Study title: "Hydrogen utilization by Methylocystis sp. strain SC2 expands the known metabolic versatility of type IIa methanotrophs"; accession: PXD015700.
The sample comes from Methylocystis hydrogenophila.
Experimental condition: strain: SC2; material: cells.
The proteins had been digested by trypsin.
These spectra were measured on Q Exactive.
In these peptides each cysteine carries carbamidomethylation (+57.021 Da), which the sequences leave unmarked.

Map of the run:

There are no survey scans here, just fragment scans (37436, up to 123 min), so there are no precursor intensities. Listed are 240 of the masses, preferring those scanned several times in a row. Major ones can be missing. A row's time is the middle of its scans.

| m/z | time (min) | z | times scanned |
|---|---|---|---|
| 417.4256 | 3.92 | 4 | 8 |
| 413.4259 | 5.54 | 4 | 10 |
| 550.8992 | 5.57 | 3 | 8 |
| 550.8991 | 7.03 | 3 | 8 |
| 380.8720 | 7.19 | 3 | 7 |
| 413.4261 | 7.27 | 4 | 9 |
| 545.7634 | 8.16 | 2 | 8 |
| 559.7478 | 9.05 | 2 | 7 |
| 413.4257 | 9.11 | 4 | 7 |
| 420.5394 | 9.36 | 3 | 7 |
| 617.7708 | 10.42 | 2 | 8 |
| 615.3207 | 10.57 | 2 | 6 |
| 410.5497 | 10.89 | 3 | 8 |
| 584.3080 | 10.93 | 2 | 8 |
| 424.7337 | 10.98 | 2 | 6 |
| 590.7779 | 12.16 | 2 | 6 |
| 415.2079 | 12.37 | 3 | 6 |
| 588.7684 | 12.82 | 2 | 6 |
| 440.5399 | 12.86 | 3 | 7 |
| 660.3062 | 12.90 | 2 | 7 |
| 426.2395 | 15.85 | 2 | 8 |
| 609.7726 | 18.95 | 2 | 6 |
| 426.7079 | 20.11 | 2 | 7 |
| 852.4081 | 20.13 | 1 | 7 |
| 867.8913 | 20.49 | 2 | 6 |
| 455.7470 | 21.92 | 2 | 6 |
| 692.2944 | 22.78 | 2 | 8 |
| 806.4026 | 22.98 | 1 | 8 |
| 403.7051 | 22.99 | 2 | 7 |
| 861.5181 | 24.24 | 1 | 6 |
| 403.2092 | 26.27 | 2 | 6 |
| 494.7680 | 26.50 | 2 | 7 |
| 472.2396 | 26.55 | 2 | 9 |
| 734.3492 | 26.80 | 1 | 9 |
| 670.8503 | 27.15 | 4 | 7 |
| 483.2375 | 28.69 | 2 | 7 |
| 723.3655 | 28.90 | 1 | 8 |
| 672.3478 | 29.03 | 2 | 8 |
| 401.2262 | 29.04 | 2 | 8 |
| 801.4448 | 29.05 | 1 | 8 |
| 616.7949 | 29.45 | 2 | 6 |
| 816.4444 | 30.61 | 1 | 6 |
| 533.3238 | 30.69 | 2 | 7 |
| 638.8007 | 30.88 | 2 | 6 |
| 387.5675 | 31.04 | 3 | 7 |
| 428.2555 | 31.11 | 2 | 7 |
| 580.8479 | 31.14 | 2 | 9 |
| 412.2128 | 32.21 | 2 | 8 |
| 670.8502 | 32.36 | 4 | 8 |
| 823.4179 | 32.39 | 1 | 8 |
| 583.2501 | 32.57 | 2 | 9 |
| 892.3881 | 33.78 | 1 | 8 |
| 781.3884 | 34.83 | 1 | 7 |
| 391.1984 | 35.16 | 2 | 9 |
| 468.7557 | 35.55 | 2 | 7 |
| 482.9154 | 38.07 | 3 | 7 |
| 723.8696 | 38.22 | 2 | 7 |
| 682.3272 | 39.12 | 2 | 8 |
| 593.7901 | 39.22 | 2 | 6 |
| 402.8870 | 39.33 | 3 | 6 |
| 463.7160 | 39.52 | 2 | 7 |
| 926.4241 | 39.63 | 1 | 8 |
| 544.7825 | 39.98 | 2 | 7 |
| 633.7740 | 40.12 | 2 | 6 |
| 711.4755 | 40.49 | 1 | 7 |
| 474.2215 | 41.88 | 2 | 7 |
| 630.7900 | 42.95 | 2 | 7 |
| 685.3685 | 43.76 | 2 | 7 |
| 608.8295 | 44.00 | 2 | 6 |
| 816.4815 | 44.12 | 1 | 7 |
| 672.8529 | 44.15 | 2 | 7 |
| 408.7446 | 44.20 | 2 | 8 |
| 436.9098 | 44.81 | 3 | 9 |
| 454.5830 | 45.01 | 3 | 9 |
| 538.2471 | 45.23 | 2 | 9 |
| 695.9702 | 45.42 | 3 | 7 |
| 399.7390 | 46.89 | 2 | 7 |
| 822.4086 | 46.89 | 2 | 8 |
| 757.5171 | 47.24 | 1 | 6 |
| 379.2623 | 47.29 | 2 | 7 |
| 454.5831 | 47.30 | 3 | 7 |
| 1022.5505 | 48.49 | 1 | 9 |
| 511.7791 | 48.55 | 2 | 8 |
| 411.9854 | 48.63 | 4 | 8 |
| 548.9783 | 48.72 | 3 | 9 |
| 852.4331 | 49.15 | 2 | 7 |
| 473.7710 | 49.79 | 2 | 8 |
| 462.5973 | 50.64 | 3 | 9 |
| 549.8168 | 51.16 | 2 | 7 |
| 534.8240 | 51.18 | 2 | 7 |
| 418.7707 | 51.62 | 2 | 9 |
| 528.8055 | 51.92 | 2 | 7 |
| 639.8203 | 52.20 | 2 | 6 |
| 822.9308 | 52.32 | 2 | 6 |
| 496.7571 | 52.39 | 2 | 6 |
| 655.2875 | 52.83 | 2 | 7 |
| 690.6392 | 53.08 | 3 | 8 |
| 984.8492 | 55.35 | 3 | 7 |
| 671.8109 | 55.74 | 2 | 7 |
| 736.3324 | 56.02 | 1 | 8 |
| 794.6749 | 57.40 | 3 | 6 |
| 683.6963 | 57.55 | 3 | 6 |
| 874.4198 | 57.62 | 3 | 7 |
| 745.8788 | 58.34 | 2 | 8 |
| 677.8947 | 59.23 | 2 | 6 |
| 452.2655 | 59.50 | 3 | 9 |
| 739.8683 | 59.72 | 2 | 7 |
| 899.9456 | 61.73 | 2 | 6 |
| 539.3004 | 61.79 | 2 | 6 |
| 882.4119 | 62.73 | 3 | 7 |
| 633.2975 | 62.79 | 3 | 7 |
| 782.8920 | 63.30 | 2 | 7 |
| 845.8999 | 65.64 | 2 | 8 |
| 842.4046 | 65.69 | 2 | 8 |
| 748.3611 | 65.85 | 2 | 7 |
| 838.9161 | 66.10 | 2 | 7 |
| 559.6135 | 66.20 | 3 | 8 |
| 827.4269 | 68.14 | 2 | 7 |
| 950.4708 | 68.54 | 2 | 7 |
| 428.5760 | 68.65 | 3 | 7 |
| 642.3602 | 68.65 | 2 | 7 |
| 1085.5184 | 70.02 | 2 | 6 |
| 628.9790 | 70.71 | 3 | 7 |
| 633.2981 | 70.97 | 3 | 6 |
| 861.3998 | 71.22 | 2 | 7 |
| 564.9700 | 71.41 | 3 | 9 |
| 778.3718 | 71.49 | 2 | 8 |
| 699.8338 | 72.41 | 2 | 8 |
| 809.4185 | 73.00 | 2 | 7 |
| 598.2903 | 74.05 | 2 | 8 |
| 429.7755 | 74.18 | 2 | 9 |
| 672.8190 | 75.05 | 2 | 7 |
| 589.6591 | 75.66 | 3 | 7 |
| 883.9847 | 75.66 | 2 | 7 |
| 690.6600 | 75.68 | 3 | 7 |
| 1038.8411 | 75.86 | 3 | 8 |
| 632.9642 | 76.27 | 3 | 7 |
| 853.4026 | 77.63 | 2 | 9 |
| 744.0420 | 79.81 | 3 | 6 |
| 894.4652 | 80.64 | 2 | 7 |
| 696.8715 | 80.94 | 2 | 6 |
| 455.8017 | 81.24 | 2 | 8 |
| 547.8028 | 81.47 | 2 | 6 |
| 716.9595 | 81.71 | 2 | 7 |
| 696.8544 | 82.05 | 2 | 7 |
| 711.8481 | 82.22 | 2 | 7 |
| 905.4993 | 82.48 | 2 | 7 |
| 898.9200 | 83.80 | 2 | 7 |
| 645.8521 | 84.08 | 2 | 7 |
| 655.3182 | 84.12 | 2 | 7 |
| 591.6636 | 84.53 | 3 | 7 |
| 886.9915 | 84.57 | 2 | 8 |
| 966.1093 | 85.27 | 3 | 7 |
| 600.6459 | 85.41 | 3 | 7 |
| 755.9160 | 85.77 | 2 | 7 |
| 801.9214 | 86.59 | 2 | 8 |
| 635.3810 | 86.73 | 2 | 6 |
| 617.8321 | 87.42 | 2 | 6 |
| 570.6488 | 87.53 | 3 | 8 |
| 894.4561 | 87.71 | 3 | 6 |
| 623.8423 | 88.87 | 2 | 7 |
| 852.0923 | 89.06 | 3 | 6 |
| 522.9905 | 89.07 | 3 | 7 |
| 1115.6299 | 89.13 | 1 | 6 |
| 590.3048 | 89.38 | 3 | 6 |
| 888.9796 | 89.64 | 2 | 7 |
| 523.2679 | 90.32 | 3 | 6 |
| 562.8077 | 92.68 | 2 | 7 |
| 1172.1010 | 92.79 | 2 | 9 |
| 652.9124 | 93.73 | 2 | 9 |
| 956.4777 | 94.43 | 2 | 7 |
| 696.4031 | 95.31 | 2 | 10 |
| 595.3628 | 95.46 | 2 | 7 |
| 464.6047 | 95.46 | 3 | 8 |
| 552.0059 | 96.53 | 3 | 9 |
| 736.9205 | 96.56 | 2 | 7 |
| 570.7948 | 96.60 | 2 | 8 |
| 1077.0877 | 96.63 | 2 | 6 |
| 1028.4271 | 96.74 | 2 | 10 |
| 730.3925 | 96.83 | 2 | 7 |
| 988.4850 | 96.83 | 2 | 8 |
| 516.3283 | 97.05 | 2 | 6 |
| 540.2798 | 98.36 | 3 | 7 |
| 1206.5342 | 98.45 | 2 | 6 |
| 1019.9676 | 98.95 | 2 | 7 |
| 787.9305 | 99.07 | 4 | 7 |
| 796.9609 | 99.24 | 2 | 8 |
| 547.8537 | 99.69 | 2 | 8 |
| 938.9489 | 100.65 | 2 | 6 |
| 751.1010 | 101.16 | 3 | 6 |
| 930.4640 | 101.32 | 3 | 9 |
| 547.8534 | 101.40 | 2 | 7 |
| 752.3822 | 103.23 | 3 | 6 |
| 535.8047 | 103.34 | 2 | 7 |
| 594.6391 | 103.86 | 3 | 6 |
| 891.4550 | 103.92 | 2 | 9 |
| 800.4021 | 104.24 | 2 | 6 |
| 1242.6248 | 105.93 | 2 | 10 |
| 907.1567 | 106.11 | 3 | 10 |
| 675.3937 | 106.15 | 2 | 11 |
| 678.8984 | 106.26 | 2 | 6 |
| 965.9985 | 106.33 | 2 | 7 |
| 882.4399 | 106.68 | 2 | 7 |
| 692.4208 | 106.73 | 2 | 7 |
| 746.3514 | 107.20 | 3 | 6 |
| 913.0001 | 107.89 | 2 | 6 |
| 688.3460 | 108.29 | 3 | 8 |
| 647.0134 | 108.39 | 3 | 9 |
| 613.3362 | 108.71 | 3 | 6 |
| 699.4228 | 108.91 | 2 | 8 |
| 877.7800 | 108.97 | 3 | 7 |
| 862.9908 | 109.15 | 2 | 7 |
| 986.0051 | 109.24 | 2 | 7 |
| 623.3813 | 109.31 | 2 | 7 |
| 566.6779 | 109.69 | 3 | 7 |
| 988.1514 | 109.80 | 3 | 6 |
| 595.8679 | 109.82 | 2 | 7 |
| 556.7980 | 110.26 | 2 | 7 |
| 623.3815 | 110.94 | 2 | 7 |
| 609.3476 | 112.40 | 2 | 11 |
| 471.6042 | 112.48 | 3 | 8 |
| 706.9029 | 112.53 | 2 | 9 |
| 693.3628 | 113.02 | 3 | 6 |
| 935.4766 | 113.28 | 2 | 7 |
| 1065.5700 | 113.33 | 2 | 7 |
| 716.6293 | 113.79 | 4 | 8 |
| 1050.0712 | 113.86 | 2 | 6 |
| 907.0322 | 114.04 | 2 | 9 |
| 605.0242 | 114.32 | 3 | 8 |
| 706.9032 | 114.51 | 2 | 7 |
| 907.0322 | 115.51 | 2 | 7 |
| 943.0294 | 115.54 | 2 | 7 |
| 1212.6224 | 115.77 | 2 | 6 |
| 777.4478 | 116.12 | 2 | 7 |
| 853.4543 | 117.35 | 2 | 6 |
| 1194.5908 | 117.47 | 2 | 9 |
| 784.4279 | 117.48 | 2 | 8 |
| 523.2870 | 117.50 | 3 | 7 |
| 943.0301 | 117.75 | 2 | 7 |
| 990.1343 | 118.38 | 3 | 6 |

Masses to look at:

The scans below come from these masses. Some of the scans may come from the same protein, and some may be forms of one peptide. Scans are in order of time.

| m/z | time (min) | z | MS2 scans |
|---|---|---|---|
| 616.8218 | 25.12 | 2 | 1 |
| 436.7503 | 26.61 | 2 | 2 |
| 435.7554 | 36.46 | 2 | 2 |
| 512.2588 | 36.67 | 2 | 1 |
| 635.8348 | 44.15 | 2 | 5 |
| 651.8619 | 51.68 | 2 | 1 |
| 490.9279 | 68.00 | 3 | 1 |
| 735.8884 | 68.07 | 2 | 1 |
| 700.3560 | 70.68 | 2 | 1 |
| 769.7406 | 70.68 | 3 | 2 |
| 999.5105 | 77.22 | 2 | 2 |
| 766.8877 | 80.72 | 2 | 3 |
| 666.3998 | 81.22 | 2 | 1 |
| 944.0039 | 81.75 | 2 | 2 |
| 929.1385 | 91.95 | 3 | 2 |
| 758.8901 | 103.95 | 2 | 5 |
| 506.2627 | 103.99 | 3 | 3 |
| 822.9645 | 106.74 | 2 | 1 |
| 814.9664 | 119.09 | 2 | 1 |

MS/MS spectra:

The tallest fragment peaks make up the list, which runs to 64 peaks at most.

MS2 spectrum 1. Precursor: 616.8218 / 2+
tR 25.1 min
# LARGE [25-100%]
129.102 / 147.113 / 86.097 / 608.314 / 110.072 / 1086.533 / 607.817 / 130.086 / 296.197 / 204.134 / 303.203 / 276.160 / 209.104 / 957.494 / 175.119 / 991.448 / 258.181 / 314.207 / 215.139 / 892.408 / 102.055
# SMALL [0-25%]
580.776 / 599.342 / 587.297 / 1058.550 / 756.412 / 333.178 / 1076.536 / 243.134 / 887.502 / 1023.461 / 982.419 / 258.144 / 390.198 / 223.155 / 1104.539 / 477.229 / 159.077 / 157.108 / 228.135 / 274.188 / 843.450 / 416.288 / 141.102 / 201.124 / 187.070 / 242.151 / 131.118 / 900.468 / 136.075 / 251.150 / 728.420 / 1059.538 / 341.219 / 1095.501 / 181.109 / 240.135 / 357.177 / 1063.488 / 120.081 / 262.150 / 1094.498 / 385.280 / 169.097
Best match: RPLNAGFSGGEK
How sure: confident
Source protein: Fe-S cluster assembly ATPase SufC (sufC, A0ABX6EET5, Methylocystis rosea)
Fragment matches: L/I immonium 86.097 | E immonium 102.055 | F immonium 120.081 | y(1)-18 129.102 | y(1)-17 130.086 | y(1) 147.113 | y(2)-18 258.144 | y(2) 276.160 | y(3) 333.178 | y(4) 390.198 | y(5) 477.229 | precursor-18^2+ 607.817 | precursor-17^2+ 608.314 | a(7) 728.420 | b(7) 756.412 | b(8) 843.450 | b(9) 900.468 | b(10) 957.494 | y(11) 1076.536 | b(11) 1086.533

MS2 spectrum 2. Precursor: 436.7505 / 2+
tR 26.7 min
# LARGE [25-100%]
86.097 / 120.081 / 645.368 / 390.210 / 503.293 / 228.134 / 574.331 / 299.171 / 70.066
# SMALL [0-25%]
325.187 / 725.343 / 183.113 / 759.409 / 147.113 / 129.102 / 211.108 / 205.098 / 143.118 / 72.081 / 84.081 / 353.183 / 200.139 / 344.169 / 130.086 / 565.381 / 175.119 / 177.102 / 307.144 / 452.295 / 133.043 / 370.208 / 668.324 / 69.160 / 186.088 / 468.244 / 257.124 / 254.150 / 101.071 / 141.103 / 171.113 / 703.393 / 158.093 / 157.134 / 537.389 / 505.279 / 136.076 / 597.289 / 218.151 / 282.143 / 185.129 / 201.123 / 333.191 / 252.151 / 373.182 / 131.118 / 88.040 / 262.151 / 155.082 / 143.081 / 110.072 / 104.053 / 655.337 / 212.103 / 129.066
Best match: LNAAIGASR
How sure: confident
Source protein: Electron transfer flavoprotein subunit alpha/FixB family protein (F7D13_09245, A0ABX6EHE6, Methylocystis rosea)
Fragment matches: L/I immonium 86.097 | internal GA-28 101.071 | internal GA 129.066 | internal AA 143.081 | internal IG-28 143.118 | internal AI-28 157.134 | y(1)-17 158.093 | internal IG 171.113 | y(1) 175.119 | internal AI 185.129 | internal NA 186.088 | a(2) 200.139 | b(2)-17 211.108 | b(2) 228.134 | y(5)^2+ 252.151 | internal NAA 257.124 | y(2) 262.151 | b(3)-17 282.143 | b(3) 299.171 | y(3) 333.191 | b(4)-17 353.183 | b(4) 370.208 | y(4)-17 373.182 | y(4) 390.210 | y(5) 503.293 | y(6) 574.331 | y(7) 645.368 | y(8) 759.409

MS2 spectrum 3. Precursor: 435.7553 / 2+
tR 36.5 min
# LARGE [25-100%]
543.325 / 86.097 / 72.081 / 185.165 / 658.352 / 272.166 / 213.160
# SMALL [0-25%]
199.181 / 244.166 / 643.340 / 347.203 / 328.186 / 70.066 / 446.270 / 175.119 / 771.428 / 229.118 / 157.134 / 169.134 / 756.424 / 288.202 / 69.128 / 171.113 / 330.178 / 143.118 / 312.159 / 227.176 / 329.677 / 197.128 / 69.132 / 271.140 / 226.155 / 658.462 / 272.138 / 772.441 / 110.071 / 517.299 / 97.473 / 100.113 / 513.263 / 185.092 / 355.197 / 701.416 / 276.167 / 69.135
Best match: VLDPVATR
How sure: confident
Source protein: Electron transfer flavoprotein subunit alpha/FixB family protein (F7D13_09245, A0ABX6EHE6, Methylocystis rosea)
Fragment matches: P immonium 70.066 | V immonium 72.081 | L/I immonium 86.097 | internal VA-28 143.118 | internal PV-28 169.134 | internal VA 171.113 | y(1) 175.119 | a(2) 185.165 | internal PV 197.128 | b(2) 213.160 | internal LD 229.118 | y(5)^2+ 272.166 | y(2) 276.167 | b(3) 328.186 | y(6)^2+ 329.677 | y(3)-17 330.178 | y(3) 347.203 | y(4) 446.270 | y(5) 543.325 | y(6) 658.352 | y(7) 771.428

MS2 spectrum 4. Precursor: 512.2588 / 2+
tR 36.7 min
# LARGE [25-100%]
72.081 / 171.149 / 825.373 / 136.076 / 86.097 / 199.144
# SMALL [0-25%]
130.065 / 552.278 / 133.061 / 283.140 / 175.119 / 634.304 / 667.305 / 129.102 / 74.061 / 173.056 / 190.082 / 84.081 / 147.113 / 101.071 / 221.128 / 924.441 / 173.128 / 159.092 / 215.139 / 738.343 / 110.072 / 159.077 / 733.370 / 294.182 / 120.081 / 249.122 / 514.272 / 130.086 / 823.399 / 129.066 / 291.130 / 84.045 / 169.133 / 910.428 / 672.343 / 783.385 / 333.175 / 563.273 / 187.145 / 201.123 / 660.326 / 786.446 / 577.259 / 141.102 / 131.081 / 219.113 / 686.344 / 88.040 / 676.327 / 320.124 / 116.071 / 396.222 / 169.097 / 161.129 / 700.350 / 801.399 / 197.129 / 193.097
Best match: VVSADTFER
How sure: confident
Source protein: Electron transfer flavoprotein subunit alpha/FixB family protein (F7D13_09245, A0ABX6EHE6, Methylocystis rosea)
Fragment matches: V immonium 72.081 | T immonium 74.061 | E-18 immonium 84.045 | D immonium 88.040 | F immonium 120.081 | internal SA-28 131.081 | internal SA 159.077 | a(2) 171.149 | y(1) 175.119 | b(2) 199.144 | internal TF-28 221.128 | internal TF 249.122 | y(4) 552.278 | y(5) 667.305 | y(6) 738.343 | y(7) 825.373 | y(8) 924.441

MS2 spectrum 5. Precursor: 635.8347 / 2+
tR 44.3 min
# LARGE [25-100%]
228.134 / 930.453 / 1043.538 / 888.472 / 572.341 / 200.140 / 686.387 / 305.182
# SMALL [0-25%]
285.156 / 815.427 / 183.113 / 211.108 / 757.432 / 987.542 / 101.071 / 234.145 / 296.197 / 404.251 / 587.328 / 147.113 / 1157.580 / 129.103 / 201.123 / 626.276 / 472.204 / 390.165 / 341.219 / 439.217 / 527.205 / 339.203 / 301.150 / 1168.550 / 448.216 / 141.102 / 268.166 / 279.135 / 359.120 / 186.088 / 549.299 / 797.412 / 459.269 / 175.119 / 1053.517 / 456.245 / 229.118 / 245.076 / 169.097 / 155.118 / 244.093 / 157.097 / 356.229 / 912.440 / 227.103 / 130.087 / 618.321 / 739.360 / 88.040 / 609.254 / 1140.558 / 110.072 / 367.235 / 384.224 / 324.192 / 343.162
Best match: LNIDENPAVASK
How sure: confident
Source protein: Thioredoxin (trxA_1, A0A9W6GRQ8, Methylocystis echinoides)
Fragment matches: D immonium 88.040 | y(1)-18 129.103 | y(1)-17 130.087 | internal PA-28 141.102 | y(1) 147.113 | internal PA 169.097 | a(2) 200.140 | internal ID-28 201.123 | b(2)-17 211.108 | b(2) 228.134 | internal ID 229.118 | y(2) 234.145 | internal EN 244.093 | internal DE 245.076 | internal PAV 268.166 | y(3) 305.182 | b(3)-17 324.192 | internal PAVA 339.203 | b(3) 341.219 | internal NID 343.162 | internal DEN 359.120 | y(4) 404.251 | b(4)-17 439.217 | b(4) 456.245 | internal NIDE 472.204 | y(6) 572.341 | y(7) 686.387 | y(8)-18 797.412 | y(8) 815.427 | y(9)-18 912.440 | y(9) 930.453 | y(10) 1043.538 | y(11)-17 1140.558 | y(11) 1157.580

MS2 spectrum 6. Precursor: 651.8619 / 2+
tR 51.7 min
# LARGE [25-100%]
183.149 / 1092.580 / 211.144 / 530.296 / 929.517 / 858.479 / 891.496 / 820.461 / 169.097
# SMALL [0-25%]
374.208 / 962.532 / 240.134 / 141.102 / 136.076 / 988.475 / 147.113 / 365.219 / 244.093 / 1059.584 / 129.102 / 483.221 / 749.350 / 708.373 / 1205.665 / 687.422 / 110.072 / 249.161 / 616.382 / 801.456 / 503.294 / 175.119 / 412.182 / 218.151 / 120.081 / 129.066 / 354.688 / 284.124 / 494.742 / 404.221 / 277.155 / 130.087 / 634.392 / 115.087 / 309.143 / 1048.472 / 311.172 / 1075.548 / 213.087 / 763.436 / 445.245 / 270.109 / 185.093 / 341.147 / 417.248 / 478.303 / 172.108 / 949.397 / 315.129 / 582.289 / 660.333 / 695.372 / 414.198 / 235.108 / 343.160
Best match: PIYAGNAIQTVR
How sure: confident
Source protein: Electron transfer flavoprotein subunit alpha/FixB family protein (F7D13_09245, A0ABX6EHE6, Methylocystis rosea)
Fragment matches: internal AG 129.066 | Y immonium 136.076 | y(1) 175.119 | a(2) 183.149 | b(2) 211.144 | internal YA 235.108 | internal IY-28 249.161 | internal IY 277.155 | b(3) 374.208 | a(4) 417.248 | b(4) 445.245 | y(4) 503.294 | y(5) 616.382 | y(6) 687.422 | y(7) 801.456 | y(8) 858.479 | y(9) 929.517 | y(10)-17 1075.548 | y(10) 1092.580 | y(11) 1205.665

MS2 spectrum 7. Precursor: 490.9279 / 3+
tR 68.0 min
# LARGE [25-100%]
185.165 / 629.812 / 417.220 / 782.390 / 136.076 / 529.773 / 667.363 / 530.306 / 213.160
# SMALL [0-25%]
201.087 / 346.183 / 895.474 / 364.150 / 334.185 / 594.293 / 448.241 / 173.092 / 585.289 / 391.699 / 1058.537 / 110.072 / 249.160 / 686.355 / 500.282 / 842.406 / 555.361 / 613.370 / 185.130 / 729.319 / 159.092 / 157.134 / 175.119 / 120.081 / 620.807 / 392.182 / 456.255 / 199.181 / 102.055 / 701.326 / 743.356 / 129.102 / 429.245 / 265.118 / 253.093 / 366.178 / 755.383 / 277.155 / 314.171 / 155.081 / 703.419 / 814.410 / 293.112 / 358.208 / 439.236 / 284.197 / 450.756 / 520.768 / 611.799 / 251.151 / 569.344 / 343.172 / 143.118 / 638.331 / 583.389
Best match: VIAEYLDHLAGGGR
How sure: confident
Source protein: Glutathione S-transferase (F7D13_15610, A0ABX6EMI8, Methylocystis rosea)
Fragment matches: E immonium 102.055 | H immonium 110.072 | Y immonium 136.076 | internal IA-28 157.134 | internal AE-28 173.092 | y(1) 175.119 | internal IA 185.130 | a(2) 185.165 | internal AE 201.087 | b(2) 213.160 | internal YL-28 249.160 | internal HL 251.151 | internal DH 253.093 | internal EY-28 265.118 | internal YL 277.155 | b(3) 284.197 | internal EY 293.112 | internal IAE 314.171 | y(7)^2+ 334.185 | y(4) 346.183 | internal AEY 364.150 | internal LDH 366.178 | y(8)^2+ 391.699 | internal YLD 392.182 | y(5) 417.220 | y(9)-18^2+ 439.236 | y(9)^2+ 448.241 | y(10)-18^2+ 520.768 | y(10)^2+ 529.773 | y(6) 530.306 | y(11)-18^2+ 585.289 | y(11)^2+ 594.293 | y(12)-18^2+ 620.807 | y(12)^2+ 629.812 | y(7) 667.363 | y(13)^2+ 686.355 | y(8) 782.390 | y(9) 895.474 | y(10) 1058.537

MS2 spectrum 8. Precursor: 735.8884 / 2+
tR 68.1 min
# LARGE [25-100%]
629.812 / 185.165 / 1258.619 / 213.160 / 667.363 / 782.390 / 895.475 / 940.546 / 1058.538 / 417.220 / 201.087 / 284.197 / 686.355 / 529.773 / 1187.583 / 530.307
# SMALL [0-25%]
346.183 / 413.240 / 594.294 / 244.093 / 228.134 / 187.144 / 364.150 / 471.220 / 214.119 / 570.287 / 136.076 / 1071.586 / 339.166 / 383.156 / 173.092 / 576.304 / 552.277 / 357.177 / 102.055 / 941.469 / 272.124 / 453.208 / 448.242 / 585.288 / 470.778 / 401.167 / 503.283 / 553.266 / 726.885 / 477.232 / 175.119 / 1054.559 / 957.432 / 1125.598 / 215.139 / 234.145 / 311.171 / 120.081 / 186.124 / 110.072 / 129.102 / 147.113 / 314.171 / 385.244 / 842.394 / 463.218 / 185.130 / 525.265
The same neutral mass as scan 7, at another charge and at about the same time. Shared peaks include that scan's y(8), y(9), y(9)^2+, y(10), y(10)^2+, y(11)^2+, y(12)^2+ and y(13)^2+.
Best match: VIAEYLDHLAGGGR
How sure: confident
Source protein: Glutathione S-transferase (F7D13_15610, A0ABX6EMI8, Methylocystis rosea)
Fragment matches: E immonium 102.055 | H immonium 110.072 | Y immonium 136.076 | y(1) 175.119 | internal IA 185.130 | a(2) 185.165 | b(2) 213.160 | b(3) 284.197 | internal IAE 314.171 | y(4) 346.183 | internal AEY 364.150 | a(4) 385.244 | b(4) 413.240 | y(5) 417.220 | y(9)^2+ 448.242 | internal IAEY 477.232 | y(10)^2+ 529.773 | y(6) 530.307 | b(5) 576.304 | y(11)-18^2+ 585.288 | y(11)^2+ 594.294 | y(12)^2+ 629.812 | y(7) 667.363 | y(13)^2+ 686.355 | precursor-18^2+ 726.885 | y(8) 782.390 | y(9) 895.475 | b(8) 941.469 | b(9) 1054.559 | y(10) 1058.538 | b(10) 1125.598 | y(11) 1187.583 | y(12) 1258.619
Another precursor seems to contribute: EAAEMPNLIEVQK/2 at m/z 736.38, with y(1) 147.113 | b(2) 201.087 | b(3) 272.124 | b(4) 401.167 | y(4) 503.283 | y(8) 940.546 | y(9) 1071.586

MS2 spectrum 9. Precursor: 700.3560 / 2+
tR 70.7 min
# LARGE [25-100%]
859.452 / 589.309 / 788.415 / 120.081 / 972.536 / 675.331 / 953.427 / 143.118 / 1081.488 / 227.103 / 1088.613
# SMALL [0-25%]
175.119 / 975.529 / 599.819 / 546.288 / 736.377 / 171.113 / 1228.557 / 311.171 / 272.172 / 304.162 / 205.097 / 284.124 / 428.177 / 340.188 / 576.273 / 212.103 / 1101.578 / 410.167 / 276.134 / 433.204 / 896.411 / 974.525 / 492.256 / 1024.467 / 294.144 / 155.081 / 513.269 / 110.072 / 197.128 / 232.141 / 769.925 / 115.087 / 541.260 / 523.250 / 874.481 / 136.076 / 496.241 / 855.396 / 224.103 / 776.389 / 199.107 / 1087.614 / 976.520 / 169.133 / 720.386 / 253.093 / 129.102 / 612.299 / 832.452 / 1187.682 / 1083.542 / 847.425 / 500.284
Best match: SGGPELALELEER
How sure: confident
Source protein: Fe-S cluster assembly ATPase SufC (sufC, A0ABX6EET5, Methylocystis rosea)
Fragment matches: y(1) 175.119 | internal GGP 212.103 | internal GPE 284.124 | y(2) 304.162 | internal PEL 340.188 | b(5)-18 410.167 | b(5) 428.177 | y(3) 433.204 | a(6) 513.269 | b(6)-18 523.250 | b(6) 541.260 | y(4) 546.288 | y(10)^2+ 599.819 | b(7) 612.299 | y(5) 675.331 | y(6) 788.415 | y(7) 859.452 | y(8) 972.536 | y(9) 1101.578

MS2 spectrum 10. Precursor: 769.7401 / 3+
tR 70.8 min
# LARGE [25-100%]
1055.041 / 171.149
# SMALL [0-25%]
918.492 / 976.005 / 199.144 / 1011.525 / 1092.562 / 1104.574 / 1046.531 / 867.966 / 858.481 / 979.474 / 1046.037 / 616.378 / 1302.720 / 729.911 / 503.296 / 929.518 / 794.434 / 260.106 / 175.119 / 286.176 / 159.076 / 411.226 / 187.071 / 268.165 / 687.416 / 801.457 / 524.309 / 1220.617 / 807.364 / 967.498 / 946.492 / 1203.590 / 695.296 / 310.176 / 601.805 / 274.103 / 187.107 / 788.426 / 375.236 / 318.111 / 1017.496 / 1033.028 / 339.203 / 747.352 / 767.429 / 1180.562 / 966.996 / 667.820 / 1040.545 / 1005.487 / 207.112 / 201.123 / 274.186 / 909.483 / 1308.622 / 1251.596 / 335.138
Against scan 6, the neutral mass is about 1004.49 Da heavier. Shared peaks include scan 6's y(1), y(4), y(5), y(6), y(7), y(8) and y(9).
Best match: VVSADTFERPIYAGNAIQTVR
How sure: confident
Source protein: Electron transfer flavoprotein subunit alpha/FixB family protein (F7D13_09245, A0ABX6EHE6, Methylocystis rosea)
Fragment matches: internal SA 159.076 | a(2) 171.149 | y(1) 175.119 | internal AD 187.071 | internal VS 187.107 | b(2) 199.144 | internal TV 201.123 | b(3)-18 268.165 | internal SAD 274.103 | y(2) 274.186 | b(3) 286.176 | b(4)-18 339.203 | y(3) 375.236 | y(4) 503.296 | y(5) 616.378 | y(6) 687.416 | y(13)^2+ 729.911 | y(14)^2+ 794.434 | y(7) 801.457 | y(8) 858.481 | y(15)^2+ 867.966 | y(16)-18^2+ 909.483 | y(16)^2+ 918.492 | y(9) 929.518 | b(18)^2+ 966.996 | y(17)-17^2+ 967.498 | y(17)^2+ 976.005 | y(18)^2+ 1011.525 | y(19)-18^2+ 1046.037 | y(19)-17^2+ 1046.531 | y(19)^2+ 1055.041 | y(20)^2+ 1104.574 | y(12) 1302.720

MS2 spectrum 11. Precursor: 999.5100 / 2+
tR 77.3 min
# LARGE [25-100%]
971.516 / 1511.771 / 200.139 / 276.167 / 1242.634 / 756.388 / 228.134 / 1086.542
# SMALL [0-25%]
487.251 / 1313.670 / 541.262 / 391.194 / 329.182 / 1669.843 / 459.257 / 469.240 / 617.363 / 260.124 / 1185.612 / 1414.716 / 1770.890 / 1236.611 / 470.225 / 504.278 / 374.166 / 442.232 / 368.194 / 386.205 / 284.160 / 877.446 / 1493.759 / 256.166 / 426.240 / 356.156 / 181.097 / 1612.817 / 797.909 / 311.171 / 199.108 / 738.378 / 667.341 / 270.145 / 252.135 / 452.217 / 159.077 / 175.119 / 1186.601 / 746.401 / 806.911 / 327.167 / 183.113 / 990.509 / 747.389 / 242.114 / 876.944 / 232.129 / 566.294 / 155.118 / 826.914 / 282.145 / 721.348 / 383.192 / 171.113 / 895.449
Best match: unidentified

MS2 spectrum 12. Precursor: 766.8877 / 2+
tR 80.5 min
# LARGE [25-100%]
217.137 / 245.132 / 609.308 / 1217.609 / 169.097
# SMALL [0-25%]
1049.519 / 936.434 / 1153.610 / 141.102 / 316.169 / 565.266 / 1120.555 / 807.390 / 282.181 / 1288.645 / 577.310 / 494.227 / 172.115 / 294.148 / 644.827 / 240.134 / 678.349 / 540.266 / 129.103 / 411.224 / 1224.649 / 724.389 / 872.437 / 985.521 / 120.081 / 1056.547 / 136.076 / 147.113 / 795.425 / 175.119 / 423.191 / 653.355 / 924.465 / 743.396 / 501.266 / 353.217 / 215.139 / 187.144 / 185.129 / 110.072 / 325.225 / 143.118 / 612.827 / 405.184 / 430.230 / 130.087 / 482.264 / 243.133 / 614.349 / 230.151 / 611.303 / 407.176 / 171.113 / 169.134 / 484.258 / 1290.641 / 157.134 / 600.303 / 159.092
Best match: MIAPALEEIAAEM(+15.99)K
How sure: confident
Source protein: Thioredoxin (trxA_1, A0A9W6GRQ8, Methylocystis echinoides)
Fragment matches: y(1)-18 129.103 | y(1)-17 130.087 | internal AP-28 141.102 | y(1) 147.113 | internal IA-28 157.134 | internal AP 169.097 | internal IA 185.129 | internal LE-28 215.139 | a(2) 217.137 | y(2)-64 230.151 | internal APA 240.134 | internal LE 243.133 | b(2) 245.132 | internal IAP 282.181 | y(2) 294.148 | b(3) 316.169 | internal IAPA 353.217 | y(3)-18 405.184 | internal PALE 411.224 | y(3) 423.191 | y(4)-64 430.230 | b(5) 484.258 | y(4) 494.227 | y(5)-64 501.266 | internal PALEE 540.266 | y(5) 565.266 | y(11)-64^2+ 577.310 | y(11)-18^2+ 600.303 | y(11)^2+ 609.308 | y(12)-64^2+ 612.827 | y(6)-64 614.349 | y(12)^2+ 644.827 | internal PALEEI 653.355 | y(6) 678.349 | y(7)-64 743.396 | y(7) 807.390 | y(8)-64 872.437 | y(8) 936.434 | y(9)-64 985.521 | y(9) 1049.519 | y(10) 1120.555 | y(11)-64 1153.610 | y(11) 1217.609 | y(12)-64 1224.649 | y(12) 1288.645

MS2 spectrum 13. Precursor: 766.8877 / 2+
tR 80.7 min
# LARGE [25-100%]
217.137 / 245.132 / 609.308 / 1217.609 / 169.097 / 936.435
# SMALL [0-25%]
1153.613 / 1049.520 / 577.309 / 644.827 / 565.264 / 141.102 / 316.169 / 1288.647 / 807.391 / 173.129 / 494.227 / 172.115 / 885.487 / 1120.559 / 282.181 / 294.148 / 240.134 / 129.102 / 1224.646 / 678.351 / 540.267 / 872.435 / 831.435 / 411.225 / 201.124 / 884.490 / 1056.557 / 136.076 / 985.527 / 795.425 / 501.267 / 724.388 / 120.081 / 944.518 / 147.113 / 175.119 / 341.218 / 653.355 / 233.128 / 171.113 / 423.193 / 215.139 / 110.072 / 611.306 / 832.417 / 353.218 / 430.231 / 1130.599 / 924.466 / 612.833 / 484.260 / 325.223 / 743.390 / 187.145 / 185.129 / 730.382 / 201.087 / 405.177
Same precursor as scan 12 and at about the same time. Shared peaks include scan 12's y(7), y(8), y(9), y(10), y(11), y(11)^2+, y(12) and y(12)^2+.
Best match: MIAPALEEIAAEM(+15.99)K
How sure: confident
Source protein: Thioredoxin (trxA_1, A0A9W6GRQ8, Methylocystis echinoides)
Fragment matches: y(1)-18 129.102 | internal AP-28 141.102 | y(1) 147.113 | internal AP 169.097 | internal IA 185.129 | internal AE 201.087 | a(2) 217.137 | internal APA 240.134 | b(2) 245.132 | internal IAP 282.181 | y(2) 294.148 | b(3) 316.169 | internal IAPA 353.218 | y(3)-18 405.177 | internal PALE 411.225 | y(3) 423.193 | y(4)-64 430.231 | b(5) 484.260 | y(4) 494.227 | y(5)-64 501.267 | internal PALEE 540.267 | y(5) 565.264 | y(11)-64^2+ 577.309 | y(11)^2+ 609.308 | y(12)^2+ 644.827 | internal PALEEI 653.355 | y(6) 678.351 | y(7)-64 743.390 | y(7) 807.391 | y(8)-64 872.435 | y(8) 936.435 | y(9)-64 985.527 | y(9) 1049.520 | y(10)-64 1056.557 | y(10) 1120.559 | y(11)-64 1153.613 | y(11) 1217.609 | y(12)-64 1224.646 | y(12) 1288.647

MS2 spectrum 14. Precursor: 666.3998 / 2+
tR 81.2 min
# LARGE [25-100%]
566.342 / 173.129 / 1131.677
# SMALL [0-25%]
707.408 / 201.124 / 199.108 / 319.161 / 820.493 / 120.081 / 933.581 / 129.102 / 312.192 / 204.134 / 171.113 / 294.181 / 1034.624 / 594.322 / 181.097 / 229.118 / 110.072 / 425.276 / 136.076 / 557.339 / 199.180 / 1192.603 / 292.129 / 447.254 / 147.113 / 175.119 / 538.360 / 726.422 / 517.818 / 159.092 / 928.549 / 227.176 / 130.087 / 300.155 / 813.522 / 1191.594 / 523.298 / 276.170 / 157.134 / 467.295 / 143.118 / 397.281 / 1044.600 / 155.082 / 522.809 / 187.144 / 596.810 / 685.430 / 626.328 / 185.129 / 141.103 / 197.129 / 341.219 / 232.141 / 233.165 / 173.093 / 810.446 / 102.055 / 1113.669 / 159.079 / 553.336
Best match: SIPTLIIFKDGK
How sure: possible
Next best: SIPTLILFKDGK (possible)
The sequence fits with Ile and with Leu.
Source protein: Thioredoxin (trxA_1, A0A9W6GRQ8, Methylocystis echinoides)
Fragment matches (top candidate): F immonium 120.081 | y(1)-18 129.102 | y(1)-17 130.087 | y(1) 147.113 | internal PT-28 171.113 | a(2) 173.129 | internal PT-18 181.097 | internal PT 199.108 | internal LI-28 199.180 | b(2) 201.124 | y(2) 204.134 | internal LI 227.176 | internal FK 276.170 | internal IPT-18 294.181 | internal IPT 312.192 | y(3) 319.161 | internal IPTL 425.276 | y(4) 447.254 | y(8)^2+ 467.295 | y(9)^2+ 517.818 | internal PTLII 538.360 | y(10)-18^2+ 557.339 | y(10)^2+ 566.342 | y(5) 594.322 | internal PTLIIF 685.430 | y(6) 707.408 | y(7) 820.493 | y(8) 933.581 | y(9) 1034.624 | y(10)-18 1113.669 | y(10) 1131.677

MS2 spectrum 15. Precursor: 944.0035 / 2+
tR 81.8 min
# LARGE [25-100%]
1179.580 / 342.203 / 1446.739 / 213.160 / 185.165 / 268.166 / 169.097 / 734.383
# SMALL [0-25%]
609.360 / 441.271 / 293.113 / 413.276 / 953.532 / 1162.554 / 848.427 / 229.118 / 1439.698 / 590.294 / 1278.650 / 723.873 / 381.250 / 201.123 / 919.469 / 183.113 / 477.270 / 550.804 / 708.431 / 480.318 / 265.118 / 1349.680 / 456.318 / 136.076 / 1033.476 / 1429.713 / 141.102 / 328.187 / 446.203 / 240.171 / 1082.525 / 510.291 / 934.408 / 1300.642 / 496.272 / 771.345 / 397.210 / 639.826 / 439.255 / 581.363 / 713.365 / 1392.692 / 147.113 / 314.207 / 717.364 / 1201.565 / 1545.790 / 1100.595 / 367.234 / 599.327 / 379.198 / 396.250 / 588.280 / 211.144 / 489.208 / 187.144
Best match: no reliable match

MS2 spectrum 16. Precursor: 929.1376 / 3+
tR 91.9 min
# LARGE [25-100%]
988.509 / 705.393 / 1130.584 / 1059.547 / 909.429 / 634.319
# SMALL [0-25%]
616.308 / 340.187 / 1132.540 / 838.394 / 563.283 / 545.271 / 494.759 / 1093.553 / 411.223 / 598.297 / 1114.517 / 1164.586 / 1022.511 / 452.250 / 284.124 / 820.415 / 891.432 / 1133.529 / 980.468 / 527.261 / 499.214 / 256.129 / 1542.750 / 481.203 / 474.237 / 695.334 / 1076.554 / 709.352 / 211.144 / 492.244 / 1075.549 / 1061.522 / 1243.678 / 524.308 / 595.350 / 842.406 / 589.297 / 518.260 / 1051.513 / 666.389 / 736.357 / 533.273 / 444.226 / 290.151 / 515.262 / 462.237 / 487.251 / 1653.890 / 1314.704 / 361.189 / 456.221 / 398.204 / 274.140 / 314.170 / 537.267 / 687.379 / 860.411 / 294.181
Best match: TTAFAAAPEGGSAPIEAIAAPADPGVSAFK
How sure: confident
Source protein: Electron transfer flavoprotein subunit alpha/FixB family protein (F7D13_09245, A0ABX6EHE6, Methylocystis rosea)
Fragment matches: internal PI 211.144 | b(3)-18 256.129 | b(3) 274.140 | internal PEG 284.124 | internal AFA 290.151 | y(2) 294.181 | internal IEA 314.170 | internal PIE 340.187 | internal AFAA 361.189 | internal APIE 411.223 | y(4) 452.250 | b(5)-18 474.237 | b(5) 492.244 | y(10)^2+ 494.759 | internal PEGGSA 499.214 | internal PIEAI 524.308 | internal PADPGV 537.267 | b(6)-18 545.271 | b(6) 563.283 | b(7)-18 616.308 | b(7) 634.319 | y(7)-18 687.379 | y(7) 705.393 | y(8) 820.415 | b(9)-18 842.406 | b(9) 860.411 | y(10) 988.509 | y(11) 1059.547 | y(23)^2+ 1076.554 | b(13)-18 1114.517 | y(12) 1130.584 | y(13) 1243.678 | y(14) 1314.704 | b(17) 1542.750 | y(17) 1653.890

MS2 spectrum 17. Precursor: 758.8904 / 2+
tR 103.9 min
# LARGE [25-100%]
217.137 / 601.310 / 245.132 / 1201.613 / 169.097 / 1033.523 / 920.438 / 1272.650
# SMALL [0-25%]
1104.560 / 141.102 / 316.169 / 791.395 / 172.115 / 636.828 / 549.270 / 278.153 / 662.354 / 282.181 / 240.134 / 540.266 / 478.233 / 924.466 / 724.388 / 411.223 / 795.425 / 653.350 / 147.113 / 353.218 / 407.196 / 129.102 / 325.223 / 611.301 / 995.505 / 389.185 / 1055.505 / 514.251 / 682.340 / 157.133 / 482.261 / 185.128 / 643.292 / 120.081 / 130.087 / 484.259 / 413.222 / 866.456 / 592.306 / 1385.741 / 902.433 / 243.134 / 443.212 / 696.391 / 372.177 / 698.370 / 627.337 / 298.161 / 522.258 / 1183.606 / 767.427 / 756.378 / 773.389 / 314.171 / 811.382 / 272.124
Relative to scan 12, this peptide measures about 15.99 Da lighter. Shared peaks include scan 12's b(2), b(3), b(5) and y(1). Shifted by that mass: scan 12's y(2) to 278.153, y(3) to 407.196, y(4) to 478.233, y(5) to 549.270, y(6) to 662.354.
Best match: MIAPALEEIAAEMK
How sure: confident
Source protein: Thioredoxin (trxA_1, A0A9W6GRQ8, Methylocystis echinoides)
Fragment matches: y(1)-18 129.102 | y(1)-17 130.087 | internal AP-28 141.102 | y(1) 147.113 | internal IA-28 157.133 | internal AP 169.097 | internal IA 185.128 | a(2) 217.137 | internal APA 240.134 | internal LE 243.134 | b(2) 245.132 | internal AAE 272.124 | y(2) 278.153 | internal IAP 282.181 | b(3)-18 298.161 | internal ALE 314.171 | b(3) 316.169 | internal IAPA 353.218 | internal LEE 372.177 | y(3)-18 389.185 | y(3) 407.196 | internal PALE 411.223 | b(4) 413.222 | internal ALEE 443.212 | y(4) 478.233 | b(5) 484.259 | internal PALEE 540.266 | y(5) 549.270 | y(11)-18^2+ 592.306 | y(11)^2+ 601.310 | y(12)^2+ 636.828 | internal PALEEI 653.350 | y(6) 662.354 | y(7)-18 773.389 | y(7) 791.395 | y(8)-18 902.433 | y(8) 920.438 | y(9) 1033.523 | y(10) 1104.560 | y(11)-18 1183.606 | y(11) 1201.613 | y(12) 1272.650 | y(13) 1385.741

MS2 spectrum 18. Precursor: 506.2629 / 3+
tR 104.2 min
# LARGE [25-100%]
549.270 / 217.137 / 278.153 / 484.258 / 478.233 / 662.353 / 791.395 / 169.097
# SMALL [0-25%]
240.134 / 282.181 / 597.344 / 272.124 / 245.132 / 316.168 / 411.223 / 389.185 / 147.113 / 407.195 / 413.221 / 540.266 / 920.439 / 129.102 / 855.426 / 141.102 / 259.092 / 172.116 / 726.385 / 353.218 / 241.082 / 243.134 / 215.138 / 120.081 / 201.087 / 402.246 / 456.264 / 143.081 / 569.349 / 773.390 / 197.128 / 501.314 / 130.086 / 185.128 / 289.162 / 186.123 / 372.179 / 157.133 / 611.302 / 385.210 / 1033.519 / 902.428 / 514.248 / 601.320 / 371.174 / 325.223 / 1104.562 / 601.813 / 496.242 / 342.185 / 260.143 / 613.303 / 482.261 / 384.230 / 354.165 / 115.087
The same neutral mass as scan 17, at another charge and at about the same time. Recurring here: that scan's y(3), y(4), y(5), y(6), y(7), y(8), y(9) and y(10).
Best match: MIAPALEEIAAEMK
How sure: confident
Source protein: Thioredoxin (trxA_1, A0A9W6GRQ8, Methylocystis echinoides)
Fragment matches: internal AA-28 115.087 | y(1)-18 129.102 | y(1)-17 130.086 | internal AP-28 141.102 | internal AA 143.081 | y(1) 147.113 | internal IA-28 157.133 | internal AP 169.097 | internal IA 185.128 | internal AE 201.087 | internal LE-28 215.138 | a(2) 217.137 | internal APA 240.134 | internal EE-18 241.082 | internal LE 243.134 | b(2) 245.132 | internal EE 259.092 | y(2)-18 260.143 | internal AAE 272.124 | y(2) 278.153 | internal IAP 282.181 | b(3) 316.168 | internal IAPA 353.218 | internal LEE-18 354.165 | internal LEE 372.179 | internal EIAA 385.210 | y(3)-18 389.185 | y(3) 407.195 | internal PALE 411.223 | b(4) 413.221 | a(5) 456.264 | y(4) 478.233 | b(5) 484.258 | internal PALEE 540.266 | y(5) 549.270 | a(6) 569.349 | b(6) 597.344 | y(6) 662.353 | b(7) 726.385 | y(7)-18 773.390 | y(7) 791.395 | b(8) 855.426 | y(8)-18 902.428 | y(8) 920.439 | y(9) 1033.519 | y(10) 1104.562

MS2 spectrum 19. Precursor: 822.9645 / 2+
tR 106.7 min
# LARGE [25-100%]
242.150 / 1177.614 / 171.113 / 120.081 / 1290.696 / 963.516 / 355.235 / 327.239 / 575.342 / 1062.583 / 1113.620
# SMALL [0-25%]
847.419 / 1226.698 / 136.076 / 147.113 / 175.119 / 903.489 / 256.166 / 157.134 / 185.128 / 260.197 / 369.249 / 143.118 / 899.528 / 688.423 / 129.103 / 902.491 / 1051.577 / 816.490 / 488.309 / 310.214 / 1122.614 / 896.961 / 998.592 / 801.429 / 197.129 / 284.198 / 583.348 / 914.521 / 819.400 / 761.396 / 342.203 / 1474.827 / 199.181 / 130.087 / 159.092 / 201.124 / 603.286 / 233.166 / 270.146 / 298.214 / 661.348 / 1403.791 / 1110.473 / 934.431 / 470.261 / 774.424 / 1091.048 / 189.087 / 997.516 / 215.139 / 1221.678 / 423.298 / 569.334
Best match: VAALLDVM(+15.99)QISDIIK
How sure: confident
Source protein: Electron transfer flavoprotein subunit alpha/FixB family protein (F7D13_09245, A0ABX6EHE6, Methylocystis rosea)
Fragment matches: y(1)-18 129.103 | y(1)-17 130.087 | a(2) 143.118 | y(1) 147.113 | internal AL-28 157.134 | b(2) 171.113 | internal AL 185.128 | internal IS 201.124 | b(3) 242.150 | internal AAL 256.166 | y(2) 260.197 | internal ALL 298.214 | a(4) 327.239 | internal LLD 342.203 | b(4) 355.235 | internal AALL 369.249 | y(4) 488.309 | y(5) 575.342 | b(6) 583.348 | y(6) 688.423 | y(7) 816.490 | y(8) 963.516 | y(9)-64 998.592 | y(9) 1062.583 | y(10)-64 1113.620 | y(10) 1177.614 | y(11)-64 1226.698 | y(11) 1290.696 | y(12) 1403.791 | y(13) 1474.827

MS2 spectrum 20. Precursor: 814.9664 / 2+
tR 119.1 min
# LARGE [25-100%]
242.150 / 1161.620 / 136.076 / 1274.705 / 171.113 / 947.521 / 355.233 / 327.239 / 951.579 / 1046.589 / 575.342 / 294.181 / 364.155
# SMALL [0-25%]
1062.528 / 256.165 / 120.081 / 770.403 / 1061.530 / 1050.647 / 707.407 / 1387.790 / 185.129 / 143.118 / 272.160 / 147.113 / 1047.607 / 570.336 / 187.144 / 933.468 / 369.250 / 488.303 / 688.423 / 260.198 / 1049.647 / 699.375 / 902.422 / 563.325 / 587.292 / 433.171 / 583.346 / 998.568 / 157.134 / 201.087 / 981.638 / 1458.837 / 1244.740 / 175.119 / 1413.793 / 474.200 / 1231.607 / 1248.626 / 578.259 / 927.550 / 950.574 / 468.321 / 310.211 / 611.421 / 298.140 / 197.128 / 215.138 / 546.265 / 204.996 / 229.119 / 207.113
Against scan 19, the neutral mass is about 16.00 Da lighter. The peaks in common include scan 19's b(3), b(4), b(6), y(1), y(2), y(4), y(5) and y(6). Moved by the same mass: that scan's y(8) to 947.521, y(9) to 1046.589, y(10) to 1161.620, y(11) to 1274.705, y(12) to 1387.790.
Best match: VAALLDVMQISDIIK
How sure: confident
Source protein: Electron transfer flavoprotein subunit alpha/FixB family protein (F7D13_09245, A0ABX6EHE6, Methylocystis rosea)
Fragment matches: a(2) 143.118 | y(1) 147.113 | internal AL-28 157.134 | b(2) 171.113 | internal AL 185.129 | internal LD 229.119 | b(3) 242.150 | internal AAL 256.165 | y(2) 260.198 | a(4) 327.239 | b(4) 355.233 | internal AALL 369.250 | b(5) 468.321 | internal DVMQ 474.200 | y(4) 488.303 | y(5) 575.342 | b(6) 583.346 | y(6) 688.423 | y(8) 947.521 | y(9) 1046.589 | y(10) 1161.620 | y(11) 1274.705 | y(12) 1387.790 | y(13) 1458.837

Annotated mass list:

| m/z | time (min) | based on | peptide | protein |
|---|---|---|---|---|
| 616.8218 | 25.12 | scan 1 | RPLNAGFSGGEK | sufC |
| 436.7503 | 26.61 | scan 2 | LNAAIGASR | Electron transfer flavoprotein subunit alpha/FixB family protein (A0ABX6EHE6) |
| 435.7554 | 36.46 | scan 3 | VLDPVATR | Electron transfer flavoprotein subunit alpha/FixB family protein (A0ABX6EHE6) |
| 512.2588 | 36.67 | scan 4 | VVSADTFER | Electron transfer flavoprotein subunit alpha/FixB family protein (A0ABX6EHE6) |
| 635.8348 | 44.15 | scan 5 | LNIDENPAVASK | Thioredoxin (A0A9W6GRQ8) |
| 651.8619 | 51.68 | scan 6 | PIYAGNAIQTVR | Electron transfer flavoprotein subunit alpha/FixB family protein (A0ABX6EHE6) |
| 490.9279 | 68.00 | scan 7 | VIAEYLDHLAGGGR | Glutathione S-transferase (A0ABX6EMI8) |
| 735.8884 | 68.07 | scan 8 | VIAEYLDHLAGGGR | Glutathione S-transferase (A0ABX6EMI8) |
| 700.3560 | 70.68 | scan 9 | SGGPELALELEER | sufC |
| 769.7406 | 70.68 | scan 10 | VVSADTFERPIYAGNAIQTVR | Electron transfer flavoprotein subunit alpha/FixB family protein (A0ABX6EHE6) |
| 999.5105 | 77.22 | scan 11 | not assigned | - |
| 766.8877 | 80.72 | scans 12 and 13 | MIAPALEEIAAEM(+15.99)K | Thioredoxin (A0A9W6GRQ8) |
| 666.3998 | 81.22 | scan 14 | SIPTLIIFKDGK (I or L uncertain) | Thioredoxin (A0A9W6GRQ8) |
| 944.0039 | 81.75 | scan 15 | not assigned | - |
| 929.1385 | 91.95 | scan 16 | TTAFAAAPEGGSAPIEAIAAPADPGVSAFK | Electron transfer flavoprotein subunit alpha/FixB family protein (A0ABX6EHE6) |
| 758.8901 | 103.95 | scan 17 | MIAPALEEIAAEMK | Thioredoxin (A0A9W6GRQ8) |
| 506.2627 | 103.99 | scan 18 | MIAPALEEIAAEMK | Thioredoxin (A0A9W6GRQ8) |
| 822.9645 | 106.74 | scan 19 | VAALLDVM(+15.99)QISDIIK | Electron transfer flavoprotein subunit alpha/FixB family protein (A0ABX6EHE6) |
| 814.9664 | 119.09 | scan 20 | VAALLDVMQISDIIK | Electron transfer flavoprotein subunit alpha/FixB family protein (A0ABX6EHE6) |

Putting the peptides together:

- Scans 1 and 9: 2 peptides of Fe-S cluster assembly ATPase SufC (sufC, A0ABX6EET5, Methylocystis rosea). These scans cover residues 140-151 and 227-239 of its 250 residues.
- Scans 2, 3, 4, 6, 10, 16, 19 and 20: 7 peptides of Electron transfer flavoprotein subunit alpha/FixB family protein (F7D13_09245, A0ABX6EHE6, Methylocystis rosea). These scans cover residues 102-137, 149-178 and 212-228 of its 314 residues.
- Scans 5, 12, 13, 14, 17 and 18: 3 peptides of Thioredoxin (trxA_1, A0A9W6GRQ8, Methylocystis echinoides). These scans cover residues 36-49, 57-68 and 73-84 of its 106 residues.